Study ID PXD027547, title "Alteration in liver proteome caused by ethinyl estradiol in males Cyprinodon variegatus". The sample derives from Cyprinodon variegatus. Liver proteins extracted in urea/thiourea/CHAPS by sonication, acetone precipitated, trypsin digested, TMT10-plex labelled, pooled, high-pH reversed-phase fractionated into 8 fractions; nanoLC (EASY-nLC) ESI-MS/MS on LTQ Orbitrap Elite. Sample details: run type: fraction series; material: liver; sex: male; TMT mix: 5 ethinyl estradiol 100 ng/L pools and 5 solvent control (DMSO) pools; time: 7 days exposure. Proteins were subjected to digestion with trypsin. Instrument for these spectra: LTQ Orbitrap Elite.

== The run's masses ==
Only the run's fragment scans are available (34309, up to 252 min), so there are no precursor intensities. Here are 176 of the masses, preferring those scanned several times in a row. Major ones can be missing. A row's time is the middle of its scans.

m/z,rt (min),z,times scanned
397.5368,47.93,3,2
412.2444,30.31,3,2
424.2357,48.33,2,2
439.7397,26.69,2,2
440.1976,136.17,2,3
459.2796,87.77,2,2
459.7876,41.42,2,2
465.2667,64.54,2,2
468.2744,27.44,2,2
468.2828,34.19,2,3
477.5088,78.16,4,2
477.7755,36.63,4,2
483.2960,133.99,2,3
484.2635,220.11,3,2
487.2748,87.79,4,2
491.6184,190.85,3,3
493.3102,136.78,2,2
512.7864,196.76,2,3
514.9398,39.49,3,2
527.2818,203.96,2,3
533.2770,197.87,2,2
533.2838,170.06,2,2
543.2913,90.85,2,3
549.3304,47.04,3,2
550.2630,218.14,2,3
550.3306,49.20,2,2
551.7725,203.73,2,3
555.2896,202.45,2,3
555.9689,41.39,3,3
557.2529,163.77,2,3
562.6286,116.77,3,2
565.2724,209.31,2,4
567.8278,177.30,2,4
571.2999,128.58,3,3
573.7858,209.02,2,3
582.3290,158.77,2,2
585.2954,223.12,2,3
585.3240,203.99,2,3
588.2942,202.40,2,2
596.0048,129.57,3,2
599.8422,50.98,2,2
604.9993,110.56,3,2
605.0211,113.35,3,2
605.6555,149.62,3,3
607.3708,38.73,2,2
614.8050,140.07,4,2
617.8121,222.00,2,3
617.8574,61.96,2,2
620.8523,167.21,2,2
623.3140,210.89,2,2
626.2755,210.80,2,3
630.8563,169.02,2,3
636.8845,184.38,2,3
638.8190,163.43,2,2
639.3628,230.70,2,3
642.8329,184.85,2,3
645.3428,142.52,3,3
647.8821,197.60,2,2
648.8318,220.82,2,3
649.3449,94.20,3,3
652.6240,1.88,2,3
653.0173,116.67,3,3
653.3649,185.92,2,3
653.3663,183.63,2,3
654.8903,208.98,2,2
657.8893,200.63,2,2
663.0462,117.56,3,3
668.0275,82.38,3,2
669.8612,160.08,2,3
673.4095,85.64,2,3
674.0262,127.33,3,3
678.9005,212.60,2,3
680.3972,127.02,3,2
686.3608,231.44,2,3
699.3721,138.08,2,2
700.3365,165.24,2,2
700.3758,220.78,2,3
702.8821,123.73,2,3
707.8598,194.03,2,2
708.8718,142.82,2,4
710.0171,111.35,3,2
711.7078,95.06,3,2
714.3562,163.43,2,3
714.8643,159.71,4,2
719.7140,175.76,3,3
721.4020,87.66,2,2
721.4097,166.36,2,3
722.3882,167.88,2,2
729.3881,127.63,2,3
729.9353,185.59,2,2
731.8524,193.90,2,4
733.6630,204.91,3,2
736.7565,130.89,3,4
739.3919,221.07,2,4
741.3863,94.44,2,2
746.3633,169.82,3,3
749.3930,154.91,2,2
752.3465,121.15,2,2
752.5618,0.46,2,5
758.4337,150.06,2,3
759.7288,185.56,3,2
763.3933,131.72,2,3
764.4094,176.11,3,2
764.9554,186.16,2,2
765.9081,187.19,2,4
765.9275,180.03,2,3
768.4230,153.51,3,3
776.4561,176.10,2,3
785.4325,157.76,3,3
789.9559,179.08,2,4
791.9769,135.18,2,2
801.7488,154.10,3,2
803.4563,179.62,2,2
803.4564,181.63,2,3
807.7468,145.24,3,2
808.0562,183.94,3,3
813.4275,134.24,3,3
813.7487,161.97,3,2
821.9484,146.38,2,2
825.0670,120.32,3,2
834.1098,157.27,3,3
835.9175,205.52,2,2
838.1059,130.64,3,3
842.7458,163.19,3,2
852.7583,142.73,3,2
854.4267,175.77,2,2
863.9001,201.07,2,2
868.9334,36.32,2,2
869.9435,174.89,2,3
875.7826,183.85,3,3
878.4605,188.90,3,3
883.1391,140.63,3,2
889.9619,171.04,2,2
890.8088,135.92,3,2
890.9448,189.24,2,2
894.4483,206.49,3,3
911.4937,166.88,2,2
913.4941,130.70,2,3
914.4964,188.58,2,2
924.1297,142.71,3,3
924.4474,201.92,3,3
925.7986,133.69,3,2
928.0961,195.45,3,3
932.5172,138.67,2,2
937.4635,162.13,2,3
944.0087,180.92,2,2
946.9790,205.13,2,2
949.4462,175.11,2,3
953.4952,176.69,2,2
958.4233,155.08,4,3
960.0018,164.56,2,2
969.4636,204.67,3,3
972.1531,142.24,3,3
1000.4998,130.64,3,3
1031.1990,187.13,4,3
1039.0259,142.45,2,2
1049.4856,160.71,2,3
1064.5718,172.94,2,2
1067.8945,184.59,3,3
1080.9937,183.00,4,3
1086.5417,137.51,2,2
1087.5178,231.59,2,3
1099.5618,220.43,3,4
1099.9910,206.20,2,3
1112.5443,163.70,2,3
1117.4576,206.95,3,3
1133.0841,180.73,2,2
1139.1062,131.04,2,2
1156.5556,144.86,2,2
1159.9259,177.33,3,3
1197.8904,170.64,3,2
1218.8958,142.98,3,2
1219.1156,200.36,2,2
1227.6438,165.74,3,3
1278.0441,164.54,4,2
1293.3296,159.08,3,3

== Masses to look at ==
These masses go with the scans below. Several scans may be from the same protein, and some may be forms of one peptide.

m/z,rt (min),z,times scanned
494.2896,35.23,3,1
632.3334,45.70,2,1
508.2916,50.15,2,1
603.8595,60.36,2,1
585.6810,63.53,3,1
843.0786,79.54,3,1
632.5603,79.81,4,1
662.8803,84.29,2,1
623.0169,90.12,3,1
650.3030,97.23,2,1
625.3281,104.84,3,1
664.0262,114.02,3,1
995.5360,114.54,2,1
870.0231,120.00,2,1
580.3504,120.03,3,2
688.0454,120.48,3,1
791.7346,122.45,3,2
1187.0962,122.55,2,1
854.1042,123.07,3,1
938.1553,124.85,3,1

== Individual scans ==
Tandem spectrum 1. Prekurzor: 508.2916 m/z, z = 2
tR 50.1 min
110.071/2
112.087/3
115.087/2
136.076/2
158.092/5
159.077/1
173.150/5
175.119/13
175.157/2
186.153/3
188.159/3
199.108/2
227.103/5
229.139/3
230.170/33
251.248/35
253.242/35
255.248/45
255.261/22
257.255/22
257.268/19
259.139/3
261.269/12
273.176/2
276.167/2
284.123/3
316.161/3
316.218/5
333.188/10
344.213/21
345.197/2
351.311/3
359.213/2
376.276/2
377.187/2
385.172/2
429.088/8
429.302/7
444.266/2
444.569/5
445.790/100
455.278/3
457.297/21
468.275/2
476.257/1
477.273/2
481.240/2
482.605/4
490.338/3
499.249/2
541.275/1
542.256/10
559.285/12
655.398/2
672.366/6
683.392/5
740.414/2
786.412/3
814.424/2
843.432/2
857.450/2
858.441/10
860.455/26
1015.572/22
Proposed peptide: (tmt)-NLPEGTR
Match confidence: confident
Alternatives: none
Source protein: Epoxide hydrolase (A0A3Q2G855)
Interpreted peaks: 112.087 immonium R-NH3 | 158.092 y1-NH3 | 175.119 y1 | 230.170 cleaved tag | 259.139 y2-NH3 | 276.167 y2 | 284.123 internal PEG | 316.161 y3-NH3 | 316.218 a1 | 333.188 y3 | 344.213 b1 | 385.172 internal PEGT | 429.302 a2 | 457.297 b2 | 541.275 y5-H2O | 542.256 y5-NH3 | 559.285 y5 | 655.398 a4 | 672.366 y6 | 683.392 b4 | 740.414 b5 | 1015.572 precursor

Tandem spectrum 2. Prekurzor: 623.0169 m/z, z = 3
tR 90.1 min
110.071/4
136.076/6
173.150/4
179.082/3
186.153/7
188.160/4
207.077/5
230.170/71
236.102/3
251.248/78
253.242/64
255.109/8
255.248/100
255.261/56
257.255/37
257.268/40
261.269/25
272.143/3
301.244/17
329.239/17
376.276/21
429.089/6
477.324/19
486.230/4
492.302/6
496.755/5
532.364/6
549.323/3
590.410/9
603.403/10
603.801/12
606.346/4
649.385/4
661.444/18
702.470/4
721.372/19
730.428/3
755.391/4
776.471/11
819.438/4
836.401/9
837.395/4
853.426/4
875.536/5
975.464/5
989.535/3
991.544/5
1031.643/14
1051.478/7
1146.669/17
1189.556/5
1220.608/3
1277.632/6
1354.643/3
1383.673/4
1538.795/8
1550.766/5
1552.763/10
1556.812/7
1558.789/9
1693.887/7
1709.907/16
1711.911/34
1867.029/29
Proposed peptide: (tmt)-VYGGDDRVDAITK(tmt)
Match confidence: confident
Alternatives: none
Source protein: Hydroxyacylglutathione hydrolase, mitochondrial (A0A3Q2DMT0)
Interpreted peaks: 136.076 immonium Y | 230.170 cleaved tag | 301.244 a1 | 329.239 b1 | 376.276 y1 | 477.324 y2 | 486.230 internal DDRV | 492.302 b2 | 496.755 b7 2+ | 549.323 b3 | 590.410 y3 | 603.801 b9 2+ | 606.346 b4 | 661.444 y4 | 721.372 b5 | 776.471 y5 | 836.401 b6 | 875.536 y6 | 975.464 b7-NH3 | 1031.643 y7 | 1146.669 y8 | 1277.632 b10 | 1538.795 y12 | 1867.029 precursor

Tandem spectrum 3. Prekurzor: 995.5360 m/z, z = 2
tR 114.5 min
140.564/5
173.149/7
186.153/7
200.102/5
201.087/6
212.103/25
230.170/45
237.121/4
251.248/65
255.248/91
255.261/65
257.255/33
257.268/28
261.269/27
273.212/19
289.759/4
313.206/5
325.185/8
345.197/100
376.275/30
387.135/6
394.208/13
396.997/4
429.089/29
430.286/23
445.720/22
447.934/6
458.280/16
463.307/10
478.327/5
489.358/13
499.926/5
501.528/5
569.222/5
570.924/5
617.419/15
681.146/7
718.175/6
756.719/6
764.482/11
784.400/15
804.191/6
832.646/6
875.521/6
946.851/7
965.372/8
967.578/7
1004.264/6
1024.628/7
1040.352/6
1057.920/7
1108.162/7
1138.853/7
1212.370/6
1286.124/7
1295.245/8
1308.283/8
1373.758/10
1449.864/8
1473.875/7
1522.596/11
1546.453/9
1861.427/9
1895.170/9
Proposed peptide: (tmt)-DIPNDNEAQFQIK(tmt)
Match confidence: confident
Alternatives: none
Source protein: AP complex subunit beta (A0A3Q2E595)
Interpreted peaks: 230.170 cleaved tag | 325.185 internal IPN | 345.197 b1 | 376.275 y1 | 430.286 a2 | 458.280 b2 | 489.358 y2 | 617.419 y3 | 764.482 y4 | 784.400 b5 | 875.521 y5-NH3

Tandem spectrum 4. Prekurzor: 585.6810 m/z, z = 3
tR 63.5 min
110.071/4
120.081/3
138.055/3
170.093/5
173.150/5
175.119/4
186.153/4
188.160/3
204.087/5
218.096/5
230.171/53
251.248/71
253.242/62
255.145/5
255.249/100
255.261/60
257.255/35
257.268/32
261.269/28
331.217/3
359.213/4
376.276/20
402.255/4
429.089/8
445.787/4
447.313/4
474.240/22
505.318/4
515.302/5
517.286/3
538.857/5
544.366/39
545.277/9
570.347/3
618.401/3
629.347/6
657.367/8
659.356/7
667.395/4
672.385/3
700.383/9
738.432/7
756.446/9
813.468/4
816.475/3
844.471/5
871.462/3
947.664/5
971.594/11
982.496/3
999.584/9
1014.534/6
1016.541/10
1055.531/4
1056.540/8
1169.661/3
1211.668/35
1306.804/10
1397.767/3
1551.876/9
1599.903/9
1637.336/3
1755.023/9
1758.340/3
Proposed peptide: (tmt)-EDAPK(tmt)PDPAK(tmt)
Match confidence: confident
Alternatives: none
Source protein: THUMP domain-containing protein 1 (A0A3Q2FX55)
Interpreted peaks: 230.171 cleaved tag | 331.217 a1 | 359.213 b1 | 376.276 y1 | 447.313 y2 | 474.240 b2 | 517.286 a3 | 544.366 y3 | 545.277 b3 | 738.432 y5-H2O | 756.446 y5 | 971.594 a5 | 999.584 b5 | 1211.668 b7 | 1755.023 precursor

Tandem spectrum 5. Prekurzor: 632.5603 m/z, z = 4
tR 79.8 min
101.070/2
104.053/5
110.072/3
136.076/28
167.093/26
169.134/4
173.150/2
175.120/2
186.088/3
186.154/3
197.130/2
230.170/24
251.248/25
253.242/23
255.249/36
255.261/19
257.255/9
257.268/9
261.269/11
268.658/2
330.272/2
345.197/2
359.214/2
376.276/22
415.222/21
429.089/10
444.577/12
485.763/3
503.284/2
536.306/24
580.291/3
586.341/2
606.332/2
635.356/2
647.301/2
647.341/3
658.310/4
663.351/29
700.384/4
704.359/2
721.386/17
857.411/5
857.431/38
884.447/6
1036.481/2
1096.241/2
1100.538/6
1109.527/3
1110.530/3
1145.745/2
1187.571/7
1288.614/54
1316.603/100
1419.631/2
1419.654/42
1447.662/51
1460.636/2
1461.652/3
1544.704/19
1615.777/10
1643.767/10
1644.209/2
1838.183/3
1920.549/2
Proposed peptide: (tmt)-QC(cam)EARPESEMPVYGQC(cam)K(tmt)
Match confidence: confident
Alternatives: none
Source protein: Fetuin B (A0A3Q2EC03)
Interpreted peaks: 101.070 immonium Q | 104.053 immonium M | 136.076 immonium Y | 230.170 cleaved tag | 268.658 y2 2+ | 376.276 y1 | 536.306 y2 | 647.301 b3 | 647.341 y3-NH3 | 704.359 y4-NH3 | 721.386 y4 | 857.411 b5-NH3 | 884.447 y5 | 1100.538 b7 | 1187.571 b8 | 1288.614 a9 | 1316.603 b9 | 1419.654 a10 | 1447.662 b10 | 1544.704 b11 | 1615.777 a12 | 1643.767 b12

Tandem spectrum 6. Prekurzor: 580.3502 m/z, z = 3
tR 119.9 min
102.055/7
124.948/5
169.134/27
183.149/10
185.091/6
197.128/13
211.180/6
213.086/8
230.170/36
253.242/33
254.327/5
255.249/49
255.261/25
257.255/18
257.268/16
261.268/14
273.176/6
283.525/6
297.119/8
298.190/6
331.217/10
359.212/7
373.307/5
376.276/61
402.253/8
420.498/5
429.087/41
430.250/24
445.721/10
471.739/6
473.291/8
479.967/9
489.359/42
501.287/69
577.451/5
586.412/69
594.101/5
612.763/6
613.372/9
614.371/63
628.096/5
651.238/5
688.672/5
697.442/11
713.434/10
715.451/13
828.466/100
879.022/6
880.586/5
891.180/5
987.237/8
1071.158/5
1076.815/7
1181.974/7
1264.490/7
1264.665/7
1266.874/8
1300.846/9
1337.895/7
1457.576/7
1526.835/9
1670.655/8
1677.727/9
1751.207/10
Proposed peptide: (tmt)-EAAIVDPVEPIK(tmt)
Match confidence: confident
Alternatives: none
Source protein: Hydroxyacylglutathione hydrolase, mitochondrial (A0A3Q2DMT0)
Interpreted peaks: 102.055 immonium E | 169.134 internal PV-CO | 185.091 internal DP-CO | 197.128 internal PV | 213.086 internal DP | 230.170 cleaved tag | 331.217 a1 | 359.212 b1 | 376.276 y1 | 402.253 a2 | 430.250 b2 | 473.291 a3 | 489.359 y2 | 501.287 b3 | 586.412 y3 | 614.371 b4 | 697.442 y4-H2O | 713.434 b5 | 715.451 y4 | 828.466 b6

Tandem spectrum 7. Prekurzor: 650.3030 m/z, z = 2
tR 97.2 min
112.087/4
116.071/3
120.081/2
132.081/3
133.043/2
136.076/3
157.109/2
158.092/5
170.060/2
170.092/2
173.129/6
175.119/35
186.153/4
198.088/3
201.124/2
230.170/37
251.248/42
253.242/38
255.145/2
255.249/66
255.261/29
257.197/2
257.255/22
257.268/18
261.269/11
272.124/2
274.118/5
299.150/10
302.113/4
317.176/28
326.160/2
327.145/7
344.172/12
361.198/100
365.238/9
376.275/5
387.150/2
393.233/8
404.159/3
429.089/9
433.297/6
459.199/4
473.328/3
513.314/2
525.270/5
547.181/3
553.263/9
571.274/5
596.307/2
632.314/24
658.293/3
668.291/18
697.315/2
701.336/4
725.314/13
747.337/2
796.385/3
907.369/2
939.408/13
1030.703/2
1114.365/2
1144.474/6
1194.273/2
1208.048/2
Proposed peptide: (tmt)-YC(cam)N(deam)GVDWR
Match confidence: confident
Alternatives: none
Source protein: Eukaryotic translation initiation factor 3 subunit D (EIF3D, A0A3Q2C8L4)
Interpreted peaks: 112.087 immonium R-NH3 | 133.043 immonium C(cam) | 136.076 immonium Y | 157.109 y1-H2O | 158.092 y1-NH3 | 175.119 y1 | 230.170 cleaved tag | 272.124 internal N(deam)GV | 344.172 y2-NH3 | 361.198 y2 | 365.238 a1 | 387.150 internal N(deam)GVD | 393.233 b1 | 459.199 y3-NH3 | 525.270 a2 | 553.263 b2 | 632.314 y5 | 668.291 b3 | 697.315 a4 | 725.314 b4 | 747.337 y6 | 907.369 y7 | 939.408 b6

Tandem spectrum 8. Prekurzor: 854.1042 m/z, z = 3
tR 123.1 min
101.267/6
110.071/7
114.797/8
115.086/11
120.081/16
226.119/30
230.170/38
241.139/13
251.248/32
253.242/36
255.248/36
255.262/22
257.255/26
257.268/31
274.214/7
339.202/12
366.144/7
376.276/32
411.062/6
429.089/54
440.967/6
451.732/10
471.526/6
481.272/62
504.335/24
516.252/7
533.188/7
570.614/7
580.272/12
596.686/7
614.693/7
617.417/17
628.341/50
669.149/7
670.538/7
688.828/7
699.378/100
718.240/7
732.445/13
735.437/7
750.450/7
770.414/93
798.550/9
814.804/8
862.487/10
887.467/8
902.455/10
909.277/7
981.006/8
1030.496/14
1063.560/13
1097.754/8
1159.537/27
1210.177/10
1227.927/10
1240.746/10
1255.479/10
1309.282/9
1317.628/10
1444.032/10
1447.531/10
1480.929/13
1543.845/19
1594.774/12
Proposed peptide: (tmt)-GGHFAAMEEPQLMAEDIQK(tmt)
Match confidence: confident
Alternatives: none
Source protein: Epoxide hydrolase (A0A3Q2G855)
Interpreted peaks: 110.071 immonium H | 120.081 immonium F | 226.119 internal PQ | 230.170 cleaved tag | 241.139 b3 2+ | 339.202 internal PQL | 376.276 y1 | 481.272 b3 | 504.335 y2 | 580.272 b9 2+ | 617.417 y3 | 628.341 b4 | 699.378 b5 | 732.445 y4 | 770.414 b6 | 1030.496 b8 | 1063.560 y7 | 1159.537 b9

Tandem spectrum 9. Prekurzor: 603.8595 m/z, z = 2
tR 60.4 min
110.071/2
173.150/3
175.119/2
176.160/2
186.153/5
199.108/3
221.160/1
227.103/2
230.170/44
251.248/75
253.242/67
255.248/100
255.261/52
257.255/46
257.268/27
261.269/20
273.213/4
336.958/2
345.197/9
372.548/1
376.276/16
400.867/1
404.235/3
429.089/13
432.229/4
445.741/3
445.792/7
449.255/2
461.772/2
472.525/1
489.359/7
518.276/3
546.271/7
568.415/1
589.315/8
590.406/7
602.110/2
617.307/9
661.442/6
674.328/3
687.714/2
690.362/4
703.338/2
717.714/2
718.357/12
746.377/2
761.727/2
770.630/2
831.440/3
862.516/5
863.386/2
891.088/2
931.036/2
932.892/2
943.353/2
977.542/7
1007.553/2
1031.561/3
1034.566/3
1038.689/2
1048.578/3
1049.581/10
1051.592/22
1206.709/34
Proposed peptide: (tmt)-DSNATLK(tmt)
Match confidence: probable
Alternatives: none
Source protein: non-specific serine/threonine protein kinase (A0A3Q2CGH2)
Interpreted peaks: 230.170 cleaved tag | 345.197 b1 | 376.276 y1 | 404.235 a2 | 432.229 b2 | 489.359 y2 | 518.276 a3 | 546.271 b3 | 589.315 a4 | 590.406 y3 | 617.307 b4 | 661.442 y4 | 690.362 a5 | 718.357 b5 | 831.440 b6 | 862.516 y6 | 1206.709 precursor

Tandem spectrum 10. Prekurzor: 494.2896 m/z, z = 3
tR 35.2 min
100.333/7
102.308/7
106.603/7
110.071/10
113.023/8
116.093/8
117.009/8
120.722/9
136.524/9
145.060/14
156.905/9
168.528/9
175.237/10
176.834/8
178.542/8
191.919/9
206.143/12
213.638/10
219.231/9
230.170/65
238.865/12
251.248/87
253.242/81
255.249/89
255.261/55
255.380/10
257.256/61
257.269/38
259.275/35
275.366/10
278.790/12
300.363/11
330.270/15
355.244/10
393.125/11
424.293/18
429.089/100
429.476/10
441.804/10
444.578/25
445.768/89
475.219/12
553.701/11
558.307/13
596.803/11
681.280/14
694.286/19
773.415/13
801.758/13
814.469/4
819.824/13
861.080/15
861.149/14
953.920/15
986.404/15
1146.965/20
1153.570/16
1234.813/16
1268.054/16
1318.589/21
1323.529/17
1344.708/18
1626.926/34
Proposed peptide: unassigned

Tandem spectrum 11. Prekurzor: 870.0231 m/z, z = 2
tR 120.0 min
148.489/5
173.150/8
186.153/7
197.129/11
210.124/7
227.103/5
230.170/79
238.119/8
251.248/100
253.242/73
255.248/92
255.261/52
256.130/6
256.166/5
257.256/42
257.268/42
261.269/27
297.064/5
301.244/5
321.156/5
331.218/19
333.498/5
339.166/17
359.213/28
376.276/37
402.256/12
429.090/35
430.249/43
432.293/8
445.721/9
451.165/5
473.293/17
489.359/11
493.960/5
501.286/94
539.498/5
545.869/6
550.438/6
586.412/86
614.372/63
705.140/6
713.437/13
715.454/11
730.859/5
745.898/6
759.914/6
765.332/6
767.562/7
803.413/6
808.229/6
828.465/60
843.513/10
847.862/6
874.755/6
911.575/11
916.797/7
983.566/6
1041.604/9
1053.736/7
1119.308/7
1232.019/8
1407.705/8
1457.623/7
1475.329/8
Same neutral mass as scan 6, in a different charge state and at about the same time. The peaks in common include that scan's b3, b4, b5, b6, y1, y2, y3 and y4.
Proposed peptide: (tmt)-EAAIVDPVEPIK(tmt)
Match confidence: confident
Alternatives: none
Source protein: Hydroxyacylglutathione hydrolase, mitochondrial (A0A3Q2DMT0)
Interpreted peaks: 230.170 cleaved tag | 256.166 internal AAI | 331.218 a1 | 359.213 b1 | 376.276 y1 | 402.256 a2 | 430.249 b2 | 473.293 a3 | 489.359 y2 | 501.286 b3 | 586.412 y3 | 614.372 b4 | 713.437 b5 | 715.454 y4 | 828.465 b6 | 911.575 y6

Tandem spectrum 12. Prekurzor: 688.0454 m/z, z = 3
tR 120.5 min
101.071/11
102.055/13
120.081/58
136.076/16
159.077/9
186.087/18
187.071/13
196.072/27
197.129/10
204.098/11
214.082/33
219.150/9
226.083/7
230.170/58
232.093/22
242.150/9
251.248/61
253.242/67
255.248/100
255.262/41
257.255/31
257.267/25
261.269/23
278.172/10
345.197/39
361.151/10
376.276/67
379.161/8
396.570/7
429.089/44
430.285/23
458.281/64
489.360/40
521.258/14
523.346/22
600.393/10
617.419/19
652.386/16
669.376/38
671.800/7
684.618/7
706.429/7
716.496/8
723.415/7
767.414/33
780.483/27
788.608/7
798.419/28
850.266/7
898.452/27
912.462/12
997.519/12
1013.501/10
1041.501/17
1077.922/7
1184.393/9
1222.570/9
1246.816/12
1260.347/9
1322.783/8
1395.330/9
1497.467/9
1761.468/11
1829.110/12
Proposed peptide: (tmt)-DIPNENELQYQIK(tmt)
Match confidence: confident
Alternatives: none
Source protein: a variant or close relative of AP complex subunit beta (A0A3Q2E595)
Interpreted peaks: 101.071 immonium Q | 102.055 immonium E | 136.076 immonium Y | 230.170 cleaved tag | 345.197 b1 | 376.276 y1 | 430.285 a2 | 458.281 b2 | 489.360 y2 | 600.393 y3-NH3 | 617.419 y3 | 669.376 b4 | 780.483 y4 | 798.419 b5 | 912.462 b6 | 1041.501 b7

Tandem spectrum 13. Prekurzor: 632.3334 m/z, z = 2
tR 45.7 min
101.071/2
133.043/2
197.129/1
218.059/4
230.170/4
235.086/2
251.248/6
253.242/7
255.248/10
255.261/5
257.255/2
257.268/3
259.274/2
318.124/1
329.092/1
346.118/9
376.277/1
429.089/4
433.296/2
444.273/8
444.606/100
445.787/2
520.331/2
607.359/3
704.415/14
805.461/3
Proposed peptide: C(cam)GQITPSSGK(tmt)
Match confidence: confident
Alternatives: none
Source protein: Si:ch211-215k15.4 (A0A3Q2DAQ4)
Interpreted peaks: 101.071 immonium Q | 133.043 a1 | 218.059 b2 | 230.170 cleaved tag | 318.124 a3 | 329.092 b3-NH3 | 346.118 b3 | 376.277 y1 | 433.296 y2 | 520.331 y3 | 607.359 y4 | 704.415 y5 | 805.461 y6

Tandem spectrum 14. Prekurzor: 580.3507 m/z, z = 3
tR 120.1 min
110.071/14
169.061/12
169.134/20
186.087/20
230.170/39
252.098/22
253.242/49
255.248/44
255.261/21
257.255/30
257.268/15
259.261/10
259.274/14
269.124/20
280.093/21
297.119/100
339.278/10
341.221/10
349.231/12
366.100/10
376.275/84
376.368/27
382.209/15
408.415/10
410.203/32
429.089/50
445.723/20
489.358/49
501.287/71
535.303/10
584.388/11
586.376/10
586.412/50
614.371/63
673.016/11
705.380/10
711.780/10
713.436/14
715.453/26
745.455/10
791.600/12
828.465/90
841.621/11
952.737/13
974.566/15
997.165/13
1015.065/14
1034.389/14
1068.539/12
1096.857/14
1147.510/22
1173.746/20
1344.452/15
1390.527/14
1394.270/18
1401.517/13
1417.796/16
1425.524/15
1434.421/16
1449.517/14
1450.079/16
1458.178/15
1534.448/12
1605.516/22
The same neutral mass as scan 11, in a different charge state and at about the same time. Shared peaks include scan 11's b3, b4, b5, b6, y1, y2, y3 and y4.
Proposed peptide: (tmt)-EAAIVDPVEPIK(tmt)
Match confidence: confident
Alternatives: none
Source protein: Hydroxyacylglutathione hydrolase, mitochondrial (A0A3Q2DMT0)
Interpreted peaks: 230.170 cleaved tag | 376.275 y1 | 489.358 y2 | 501.287 b3 | 586.376 a4 | 586.412 y3 | 614.371 b4 | 713.436 b5 | 715.453 y4 | 828.465 b6

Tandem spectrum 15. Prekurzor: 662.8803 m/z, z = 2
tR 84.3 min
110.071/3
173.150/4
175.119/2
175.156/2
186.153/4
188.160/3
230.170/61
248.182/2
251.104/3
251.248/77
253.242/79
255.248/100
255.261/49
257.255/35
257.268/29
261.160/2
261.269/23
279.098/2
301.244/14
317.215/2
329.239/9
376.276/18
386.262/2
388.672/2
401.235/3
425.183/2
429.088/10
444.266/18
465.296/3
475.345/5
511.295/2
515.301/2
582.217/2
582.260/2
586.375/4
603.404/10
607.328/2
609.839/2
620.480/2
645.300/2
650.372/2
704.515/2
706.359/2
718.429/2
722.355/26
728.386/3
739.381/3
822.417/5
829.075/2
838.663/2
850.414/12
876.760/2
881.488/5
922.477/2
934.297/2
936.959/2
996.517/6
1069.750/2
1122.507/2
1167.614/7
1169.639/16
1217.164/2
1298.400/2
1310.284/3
Proposed peptide: (tmt)-VDYDQVK(tmt)
Match confidence: confident
Alternatives: none
Source protein: non-specific serine/threonine protein kinase (A0A3Q2CGH2)
Interpreted peaks: 230.170 cleaved tag | 301.244 a1 | 329.239 b1 | 376.276 y1 | 444.266 b2 | 475.345 y2 | 586.375 y3-NH3 | 603.404 y3 | 607.328 b3 | 718.429 y4 | 722.355 b4 | 822.417 a5 | 850.414 b5 | 881.488 y5 | 996.517 y6

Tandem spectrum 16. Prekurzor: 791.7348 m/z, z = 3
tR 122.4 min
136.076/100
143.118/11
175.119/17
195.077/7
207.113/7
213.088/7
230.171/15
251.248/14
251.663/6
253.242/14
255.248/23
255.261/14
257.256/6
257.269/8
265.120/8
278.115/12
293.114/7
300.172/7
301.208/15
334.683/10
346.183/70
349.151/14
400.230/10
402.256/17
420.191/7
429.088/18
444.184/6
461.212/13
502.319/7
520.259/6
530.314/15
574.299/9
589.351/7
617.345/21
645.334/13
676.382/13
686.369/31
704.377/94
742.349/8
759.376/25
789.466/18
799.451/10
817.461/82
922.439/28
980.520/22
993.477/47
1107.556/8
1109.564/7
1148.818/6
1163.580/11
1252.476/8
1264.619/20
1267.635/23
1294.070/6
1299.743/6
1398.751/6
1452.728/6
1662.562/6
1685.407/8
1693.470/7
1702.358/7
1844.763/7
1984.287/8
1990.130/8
Proposed peptide: (tmt)-ATQSSLYETGIAYNAIDGNR
Match confidence: confident
Alternatives: none
Source protein: Si:ch211-215k15.4 (A0A3Q2DAQ4)
Interpreted peaks: 136.076 immonium Y | 175.119 y1 | 230.171 cleaved tag | 265.120 internal YE-CO | 278.115 internal YN | 293.114 internal YE | 301.208 b1 | 346.183 y3 | 349.151 internal AYN | 402.256 b2 | 420.191 internal AYNA | 444.184 y4-NH3 | 461.212 y4 | 502.319 a3 | 530.314 b3 | 574.299 y5 | 589.351 a4 | 617.345 b4 | 645.334 y6 | 676.382 a5 | 686.369 b5-H2O | 704.377 b5 | 742.349 y7-NH3 | 759.376 y7 | 789.466 a6 | 799.451 b6-H2O | 817.461 b6 | 922.439 y8 | 980.520 b7 | 993.477 y9 | 1109.564 b8 | 1163.580 y11 | 1264.619 y12 | 1267.635 b10

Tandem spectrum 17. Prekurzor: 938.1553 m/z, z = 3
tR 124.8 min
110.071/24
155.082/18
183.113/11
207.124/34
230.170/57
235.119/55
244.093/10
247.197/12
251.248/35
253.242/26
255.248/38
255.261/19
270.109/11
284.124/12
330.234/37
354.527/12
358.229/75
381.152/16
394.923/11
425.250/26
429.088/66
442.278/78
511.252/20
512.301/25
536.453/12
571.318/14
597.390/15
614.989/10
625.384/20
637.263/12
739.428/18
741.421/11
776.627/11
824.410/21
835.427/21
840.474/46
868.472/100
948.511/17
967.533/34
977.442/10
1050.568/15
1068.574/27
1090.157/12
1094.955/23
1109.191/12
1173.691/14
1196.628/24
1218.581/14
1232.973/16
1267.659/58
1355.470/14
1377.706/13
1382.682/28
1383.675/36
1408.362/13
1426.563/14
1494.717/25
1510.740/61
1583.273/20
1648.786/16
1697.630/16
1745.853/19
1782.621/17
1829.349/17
Proposed peptide: (tmt)-QPGIGGEVTPHQDATFLYTEPLGR
Match confidence: confident
Alternatives: none
Source protein: Phytanoyl-CoA dioxygenase domain-containing protein 1 (A0A3Q2FXS6)
Interpreted peaks: 110.071 immonium H | 155.082 internal PG | 207.124 internal PH-CO | 230.170 cleaved tag | 235.119 internal PH | 244.093 internal QD | 330.234 a1 | 358.229 b1 | 381.152 internal HQD | 425.250 y4-NH3 | 442.278 y4 | 511.252 internal PGIGGE | 512.301 b3 | 571.318 y5 | 597.390 a4 | 625.384 b4 | 739.428 b6 | 824.410 y14 2+ | 835.427 y7 | 840.474 a7 | 868.472 b7 | 948.511 y8 | 967.533 b8 | 1050.568 b9-H2O | 1068.574 b9 | 1196.628 y10 | 1267.659 y11 | 1382.682 y12 | 1383.675 y12 13C | 1510.740 y13

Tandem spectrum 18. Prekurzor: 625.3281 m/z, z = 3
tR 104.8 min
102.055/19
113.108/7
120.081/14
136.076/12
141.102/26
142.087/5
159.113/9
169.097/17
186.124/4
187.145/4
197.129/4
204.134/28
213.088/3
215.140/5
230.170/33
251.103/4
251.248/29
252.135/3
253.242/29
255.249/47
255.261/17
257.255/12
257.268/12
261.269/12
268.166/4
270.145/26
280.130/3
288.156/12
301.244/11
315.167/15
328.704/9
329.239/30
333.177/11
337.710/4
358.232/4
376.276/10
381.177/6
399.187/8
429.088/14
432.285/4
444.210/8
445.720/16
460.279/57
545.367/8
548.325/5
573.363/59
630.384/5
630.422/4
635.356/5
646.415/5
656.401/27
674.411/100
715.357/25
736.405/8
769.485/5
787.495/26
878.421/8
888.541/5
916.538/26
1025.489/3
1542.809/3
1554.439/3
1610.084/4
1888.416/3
Proposed peptide: (tmt)-QGNADYFITSGDK(tmt)
Match confidence: probable
Alternatives: none
Source protein: Phytanoyl-CoA dioxygenase domain-containing protein 1 (A0A3Q2FXS6)
Interpreted peaks: 120.081 immonium F | 136.076 immonium Y | 230.170 cleaved tag | 358.232 b1 | 376.276 y1 | 548.325 y3 | 635.356 y4 | 715.357 b5 | 736.405 y5 | 878.421 b6 | 1025.489 b7

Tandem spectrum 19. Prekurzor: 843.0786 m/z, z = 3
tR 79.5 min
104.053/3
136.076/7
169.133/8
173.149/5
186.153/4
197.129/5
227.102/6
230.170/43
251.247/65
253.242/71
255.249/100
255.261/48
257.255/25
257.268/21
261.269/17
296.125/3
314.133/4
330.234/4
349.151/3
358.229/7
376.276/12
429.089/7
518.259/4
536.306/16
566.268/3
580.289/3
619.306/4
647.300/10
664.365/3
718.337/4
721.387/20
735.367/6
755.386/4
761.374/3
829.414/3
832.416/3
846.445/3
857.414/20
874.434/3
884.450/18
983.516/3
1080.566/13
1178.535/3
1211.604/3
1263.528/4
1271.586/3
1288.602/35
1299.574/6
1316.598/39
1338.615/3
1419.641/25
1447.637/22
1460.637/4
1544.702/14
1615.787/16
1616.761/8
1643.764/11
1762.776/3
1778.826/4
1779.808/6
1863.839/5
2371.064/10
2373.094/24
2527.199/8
Same neutral mass as scan 5, in a different charge state and at about the same time. The peaks in common include that scan's b9, b10, b11, b12, y1, y2, y4 and y5.
Proposed peptide: (tmt)-QC(cam)EARPESEMPVYGQC(cam)K(tmt)
Match confidence: confident
Alternatives: none
Source protein: Fetuin B (A0A3Q2EC03)
Interpreted peaks: 104.053 immonium M | 136.076 immonium Y | 230.170 cleaved tag | 296.125 internal PES-H2O | 314.133 internal PES | 330.234 a1 | 349.151 internal YGQ | 358.229 b1 | 376.276 y1 | 518.259 b2 | 536.306 y2 | 619.306 a3 | 647.300 b3 | 664.365 y3 | 718.337 b4 | 721.387 y4 | 846.445 a5 | 857.414 b5-NH3 | 874.434 b5 | 884.450 y5 | 983.516 y6 | 1080.566 y7 | 1211.604 y8 | 1299.574 b9-NH3 | 1316.598 b9 | 1447.637 b10 | 1544.702 b11 | 1643.764 b12 | 1863.839 b14 | 2527.199 precursor

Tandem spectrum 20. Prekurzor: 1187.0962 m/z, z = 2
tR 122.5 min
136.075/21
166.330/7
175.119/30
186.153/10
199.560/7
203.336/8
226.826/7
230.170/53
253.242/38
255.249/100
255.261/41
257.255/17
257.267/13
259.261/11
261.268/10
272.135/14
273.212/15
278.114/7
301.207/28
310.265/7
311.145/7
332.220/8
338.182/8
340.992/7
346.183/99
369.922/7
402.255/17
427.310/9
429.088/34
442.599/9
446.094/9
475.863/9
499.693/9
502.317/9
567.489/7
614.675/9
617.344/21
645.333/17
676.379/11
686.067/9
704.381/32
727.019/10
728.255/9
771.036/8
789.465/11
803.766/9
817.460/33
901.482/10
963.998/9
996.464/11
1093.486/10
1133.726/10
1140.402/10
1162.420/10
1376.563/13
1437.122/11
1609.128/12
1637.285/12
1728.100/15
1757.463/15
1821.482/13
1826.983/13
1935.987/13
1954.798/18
The same neutral mass as scan 16, at another charge and at about the same time. The peaks in common include scan 16's b1, b2, b4, b5, b6, y1, y3 and y6.
Proposed peptide: (tmt)-ATQSSLYETGIAYNAIDGNR
Match confidence: probable
Alternatives: none
Source protein: Si:ch211-215k15.4 (A0A3Q2DAQ4)
Interpreted peaks: 136.075 immonium Y | 175.119 y1 | 230.170 cleaved tag | 272.135 y2-NH3 | 273.212 a1 | 301.207 b1 | 346.183 y3 | 402.255 b2 | 502.317 a3 | 617.344 b4 | 645.333 y6 | 676.379 a5 | 704.381 b5 | 789.465 a6 | 817.460 b6

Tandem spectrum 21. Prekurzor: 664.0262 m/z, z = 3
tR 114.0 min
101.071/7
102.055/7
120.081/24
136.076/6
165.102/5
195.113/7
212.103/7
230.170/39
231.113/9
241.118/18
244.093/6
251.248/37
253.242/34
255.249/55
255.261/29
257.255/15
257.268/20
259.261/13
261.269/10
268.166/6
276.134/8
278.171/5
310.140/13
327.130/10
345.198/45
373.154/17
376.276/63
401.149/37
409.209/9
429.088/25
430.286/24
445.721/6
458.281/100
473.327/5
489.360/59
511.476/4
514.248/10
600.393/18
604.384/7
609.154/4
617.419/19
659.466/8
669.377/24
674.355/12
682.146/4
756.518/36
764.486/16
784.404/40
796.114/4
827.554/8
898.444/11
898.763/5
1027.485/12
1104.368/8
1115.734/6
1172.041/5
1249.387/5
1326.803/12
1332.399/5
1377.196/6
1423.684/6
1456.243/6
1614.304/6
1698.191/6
The same neutral mass as scan 3, at another charge. Shared peaks include that scan's b1, b2, b5, y1, y2, y3 and y4.
Proposed peptide: (tmt)-DIPNDNEAQFQIK(tmt)
Match confidence: confident
Alternatives: none
Source protein: AP complex subunit beta (A0A3Q2E595)
Interpreted peaks: 101.071 immonium Q | 102.055 immonium E | 120.081 immonium F | 212.103 internal PN | 230.170 cleaved tag | 244.093 internal NE | 276.134 internal QF | 327.130 internal PND | 345.198 b1 | 376.276 y1 | 430.286 a2 | 458.281 b2 | 489.360 y2 | 600.393 y3-NH3 | 617.419 y3 | 669.377 b4 | 764.486 y4 | 784.404 b5 | 898.444 b6 | 1027.485 b7

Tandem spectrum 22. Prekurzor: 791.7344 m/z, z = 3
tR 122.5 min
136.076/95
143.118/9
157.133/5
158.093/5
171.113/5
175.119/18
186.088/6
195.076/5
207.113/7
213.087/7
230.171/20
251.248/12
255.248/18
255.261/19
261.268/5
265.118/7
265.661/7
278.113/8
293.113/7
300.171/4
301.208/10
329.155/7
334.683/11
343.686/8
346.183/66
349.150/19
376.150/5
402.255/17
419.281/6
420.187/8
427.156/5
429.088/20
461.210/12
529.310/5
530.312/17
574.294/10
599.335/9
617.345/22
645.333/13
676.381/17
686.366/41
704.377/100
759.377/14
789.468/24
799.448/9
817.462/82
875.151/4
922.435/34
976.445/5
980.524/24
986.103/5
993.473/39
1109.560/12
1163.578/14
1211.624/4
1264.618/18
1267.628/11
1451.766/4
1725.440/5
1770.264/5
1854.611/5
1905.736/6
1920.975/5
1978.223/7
Same precursor as scan 16 and at about the same time. Shared peaks include scan 16's y4, y5, y6, y7, y8, y9, y11 and y12.
Proposed peptide: (tmt)-ATQSSLYETGIAYNAIDGNR
Match confidence: confident
Alternatives: none
Source protein: Si:ch211-215k15.4 (A0A3Q2DAQ4)
Interpreted peaks: 136.076 immonium Y | 143.118 internal GI-CO | 158.093 y1-NH3 | 171.113 internal GI | 175.119 y1 | 186.088 internal NA | 230.171 cleaved tag | 265.118 internal YE-CO | 278.113 internal YN | 293.113 internal YE | 301.208 b1 | 329.155 y3-NH3 | 346.183 y3 | 349.150 internal AYN | 402.255 b2 | 420.187 internal AYNA | 461.210 y4 | 530.312 b3 | 574.294 y5 | 599.335 b4-H2O | 617.345 b4 | 645.333 y6 | 676.381 a5 | 686.366 b5-H2O | 704.377 b5 | 759.377 y7 | 789.468 a6 | 799.448 b6-H2O | 817.462 b6 | 922.435 y8 | 976.445 y9-NH3 | 980.524 b7 | 993.473 y9 | 1109.560 b8 | 1163.578 y11 | 1264.618 y12 | 1267.628 b10 | 1451.766 b12

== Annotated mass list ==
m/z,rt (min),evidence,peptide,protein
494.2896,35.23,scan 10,unlabelled,-
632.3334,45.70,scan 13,C(cam)GQITPSSGK(tmt),Si:ch211-215k15.4 (A0A3Q2DAQ4)
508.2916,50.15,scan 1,(tmt)-NLPEGTR,Epoxide hydrolase (A0A3Q2G855)
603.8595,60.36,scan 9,(tmt)-DSNATLK(tmt),non-specific serine/threonine protein kinase (A0A3Q2CGH2)
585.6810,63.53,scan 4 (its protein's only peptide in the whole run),(tmt)-EDAPK(tmt)PDPAK(tmt),THUMP domain-containing protein 1 (A0A3Q2FX55) (rests on one peptide)
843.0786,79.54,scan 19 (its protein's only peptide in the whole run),(tmt)-QC(cam)EARPESEMPVYGQC(cam)K(tmt),Fetuin B (A0A3Q2EC03) (rests on one peptide)
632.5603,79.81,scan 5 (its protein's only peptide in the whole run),(tmt)-QC(cam)EARPESEMPVYGQC(cam)K(tmt),Fetuin B (A0A3Q2EC03) (rests on one peptide)
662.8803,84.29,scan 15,(tmt)-VDYDQVK(tmt),non-specific serine/threonine protein kinase (A0A3Q2CGH2)
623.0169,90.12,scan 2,(tmt)-VYGGDDRVDAITK(tmt),"Hydroxyacylglutathione hydrolase, mitochondrial (A0A3Q2DMT0)"
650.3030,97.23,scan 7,(tmt)-YC(cam)N(deam)GVDWR,EIF3D
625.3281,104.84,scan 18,(tmt)-QGNADYFITSGDK(tmt),Phytanoyl-CoA dioxygenase domain-containing protein 1 (A0A3Q2FXS6)
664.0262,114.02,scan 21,(tmt)-DIPNDNEAQFQIK(tmt),AP complex subunit beta (A0A3Q2E595)
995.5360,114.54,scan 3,(tmt)-DIPNDNEAQFQIK(tmt),AP complex subunit beta (A0A3Q2E595)
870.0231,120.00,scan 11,(tmt)-EAAIVDPVEPIK(tmt),"Hydroxyacylglutathione hydrolase, mitochondrial (A0A3Q2DMT0)"
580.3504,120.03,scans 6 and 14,(tmt)-EAAIVDPVEPIK(tmt),"Hydroxyacylglutathione hydrolase, mitochondrial (A0A3Q2DMT0)"
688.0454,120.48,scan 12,(tmt)-DIPNENELQYQIK(tmt),a variant or close relative of AP complex subunit beta (A0A3Q2E595)
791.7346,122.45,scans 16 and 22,(tmt)-ATQSSLYETGIAYNAIDGNR,Si:ch211-215k15.4 (A0A3Q2DAQ4)
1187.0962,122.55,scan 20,(tmt)-ATQSSLYETGIAYNAIDGNR,Si:ch211-215k15.4 (A0A3Q2DAQ4)
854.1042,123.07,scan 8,(tmt)-GGHFAAMEEPQLMAEDIQK(tmt),Epoxide hydrolase (A0A3Q2G855)
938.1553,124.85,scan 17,(tmt)-QPGIGGEVTPHQDATFLYTEPLGR,Phytanoyl-CoA dioxygenase domain-containing protein 1 (A0A3Q2FXS6)

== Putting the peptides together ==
- Scans 1 and 8: 2 peptides of Epoxide hydrolase (A0A3Q2G855). These scans cover residues 134-140 and 427-445 of its 459 residues.
- Scans 2, 6, 11 and 14: 2 peptides of Hydroxyacylglutathione hydrolase, mitochondrial (A0A3Q2DMT0). These scans cover residues 73-84 and 124-136 of its 309 residues.
- Scans 3, 12 and 21: 2 peptides of AP complex subunit beta (A0A3Q2E595) or of its close relatives.
- Scans 9 and 15: 2 peptides of non-specific serine/threonine protein kinase (A0A3Q2CGH2). These scans cover residues 190-196 and 357-363 of its 403 residues.
- Scans 13, 16, 20 and 22: 2 peptides of Si:ch211-215k15.4 (A0A3Q2DAQ4). These scans cover residues 182-201 and 267-276 of its 315 residues.
- Scans 17 and 18: 2 peptides of Phytanoyl-CoA dioxygenase domain-containing protein 1 (A0A3Q2FXS6). These scans cover residues 82-94 and 164-187 of its 310 residues.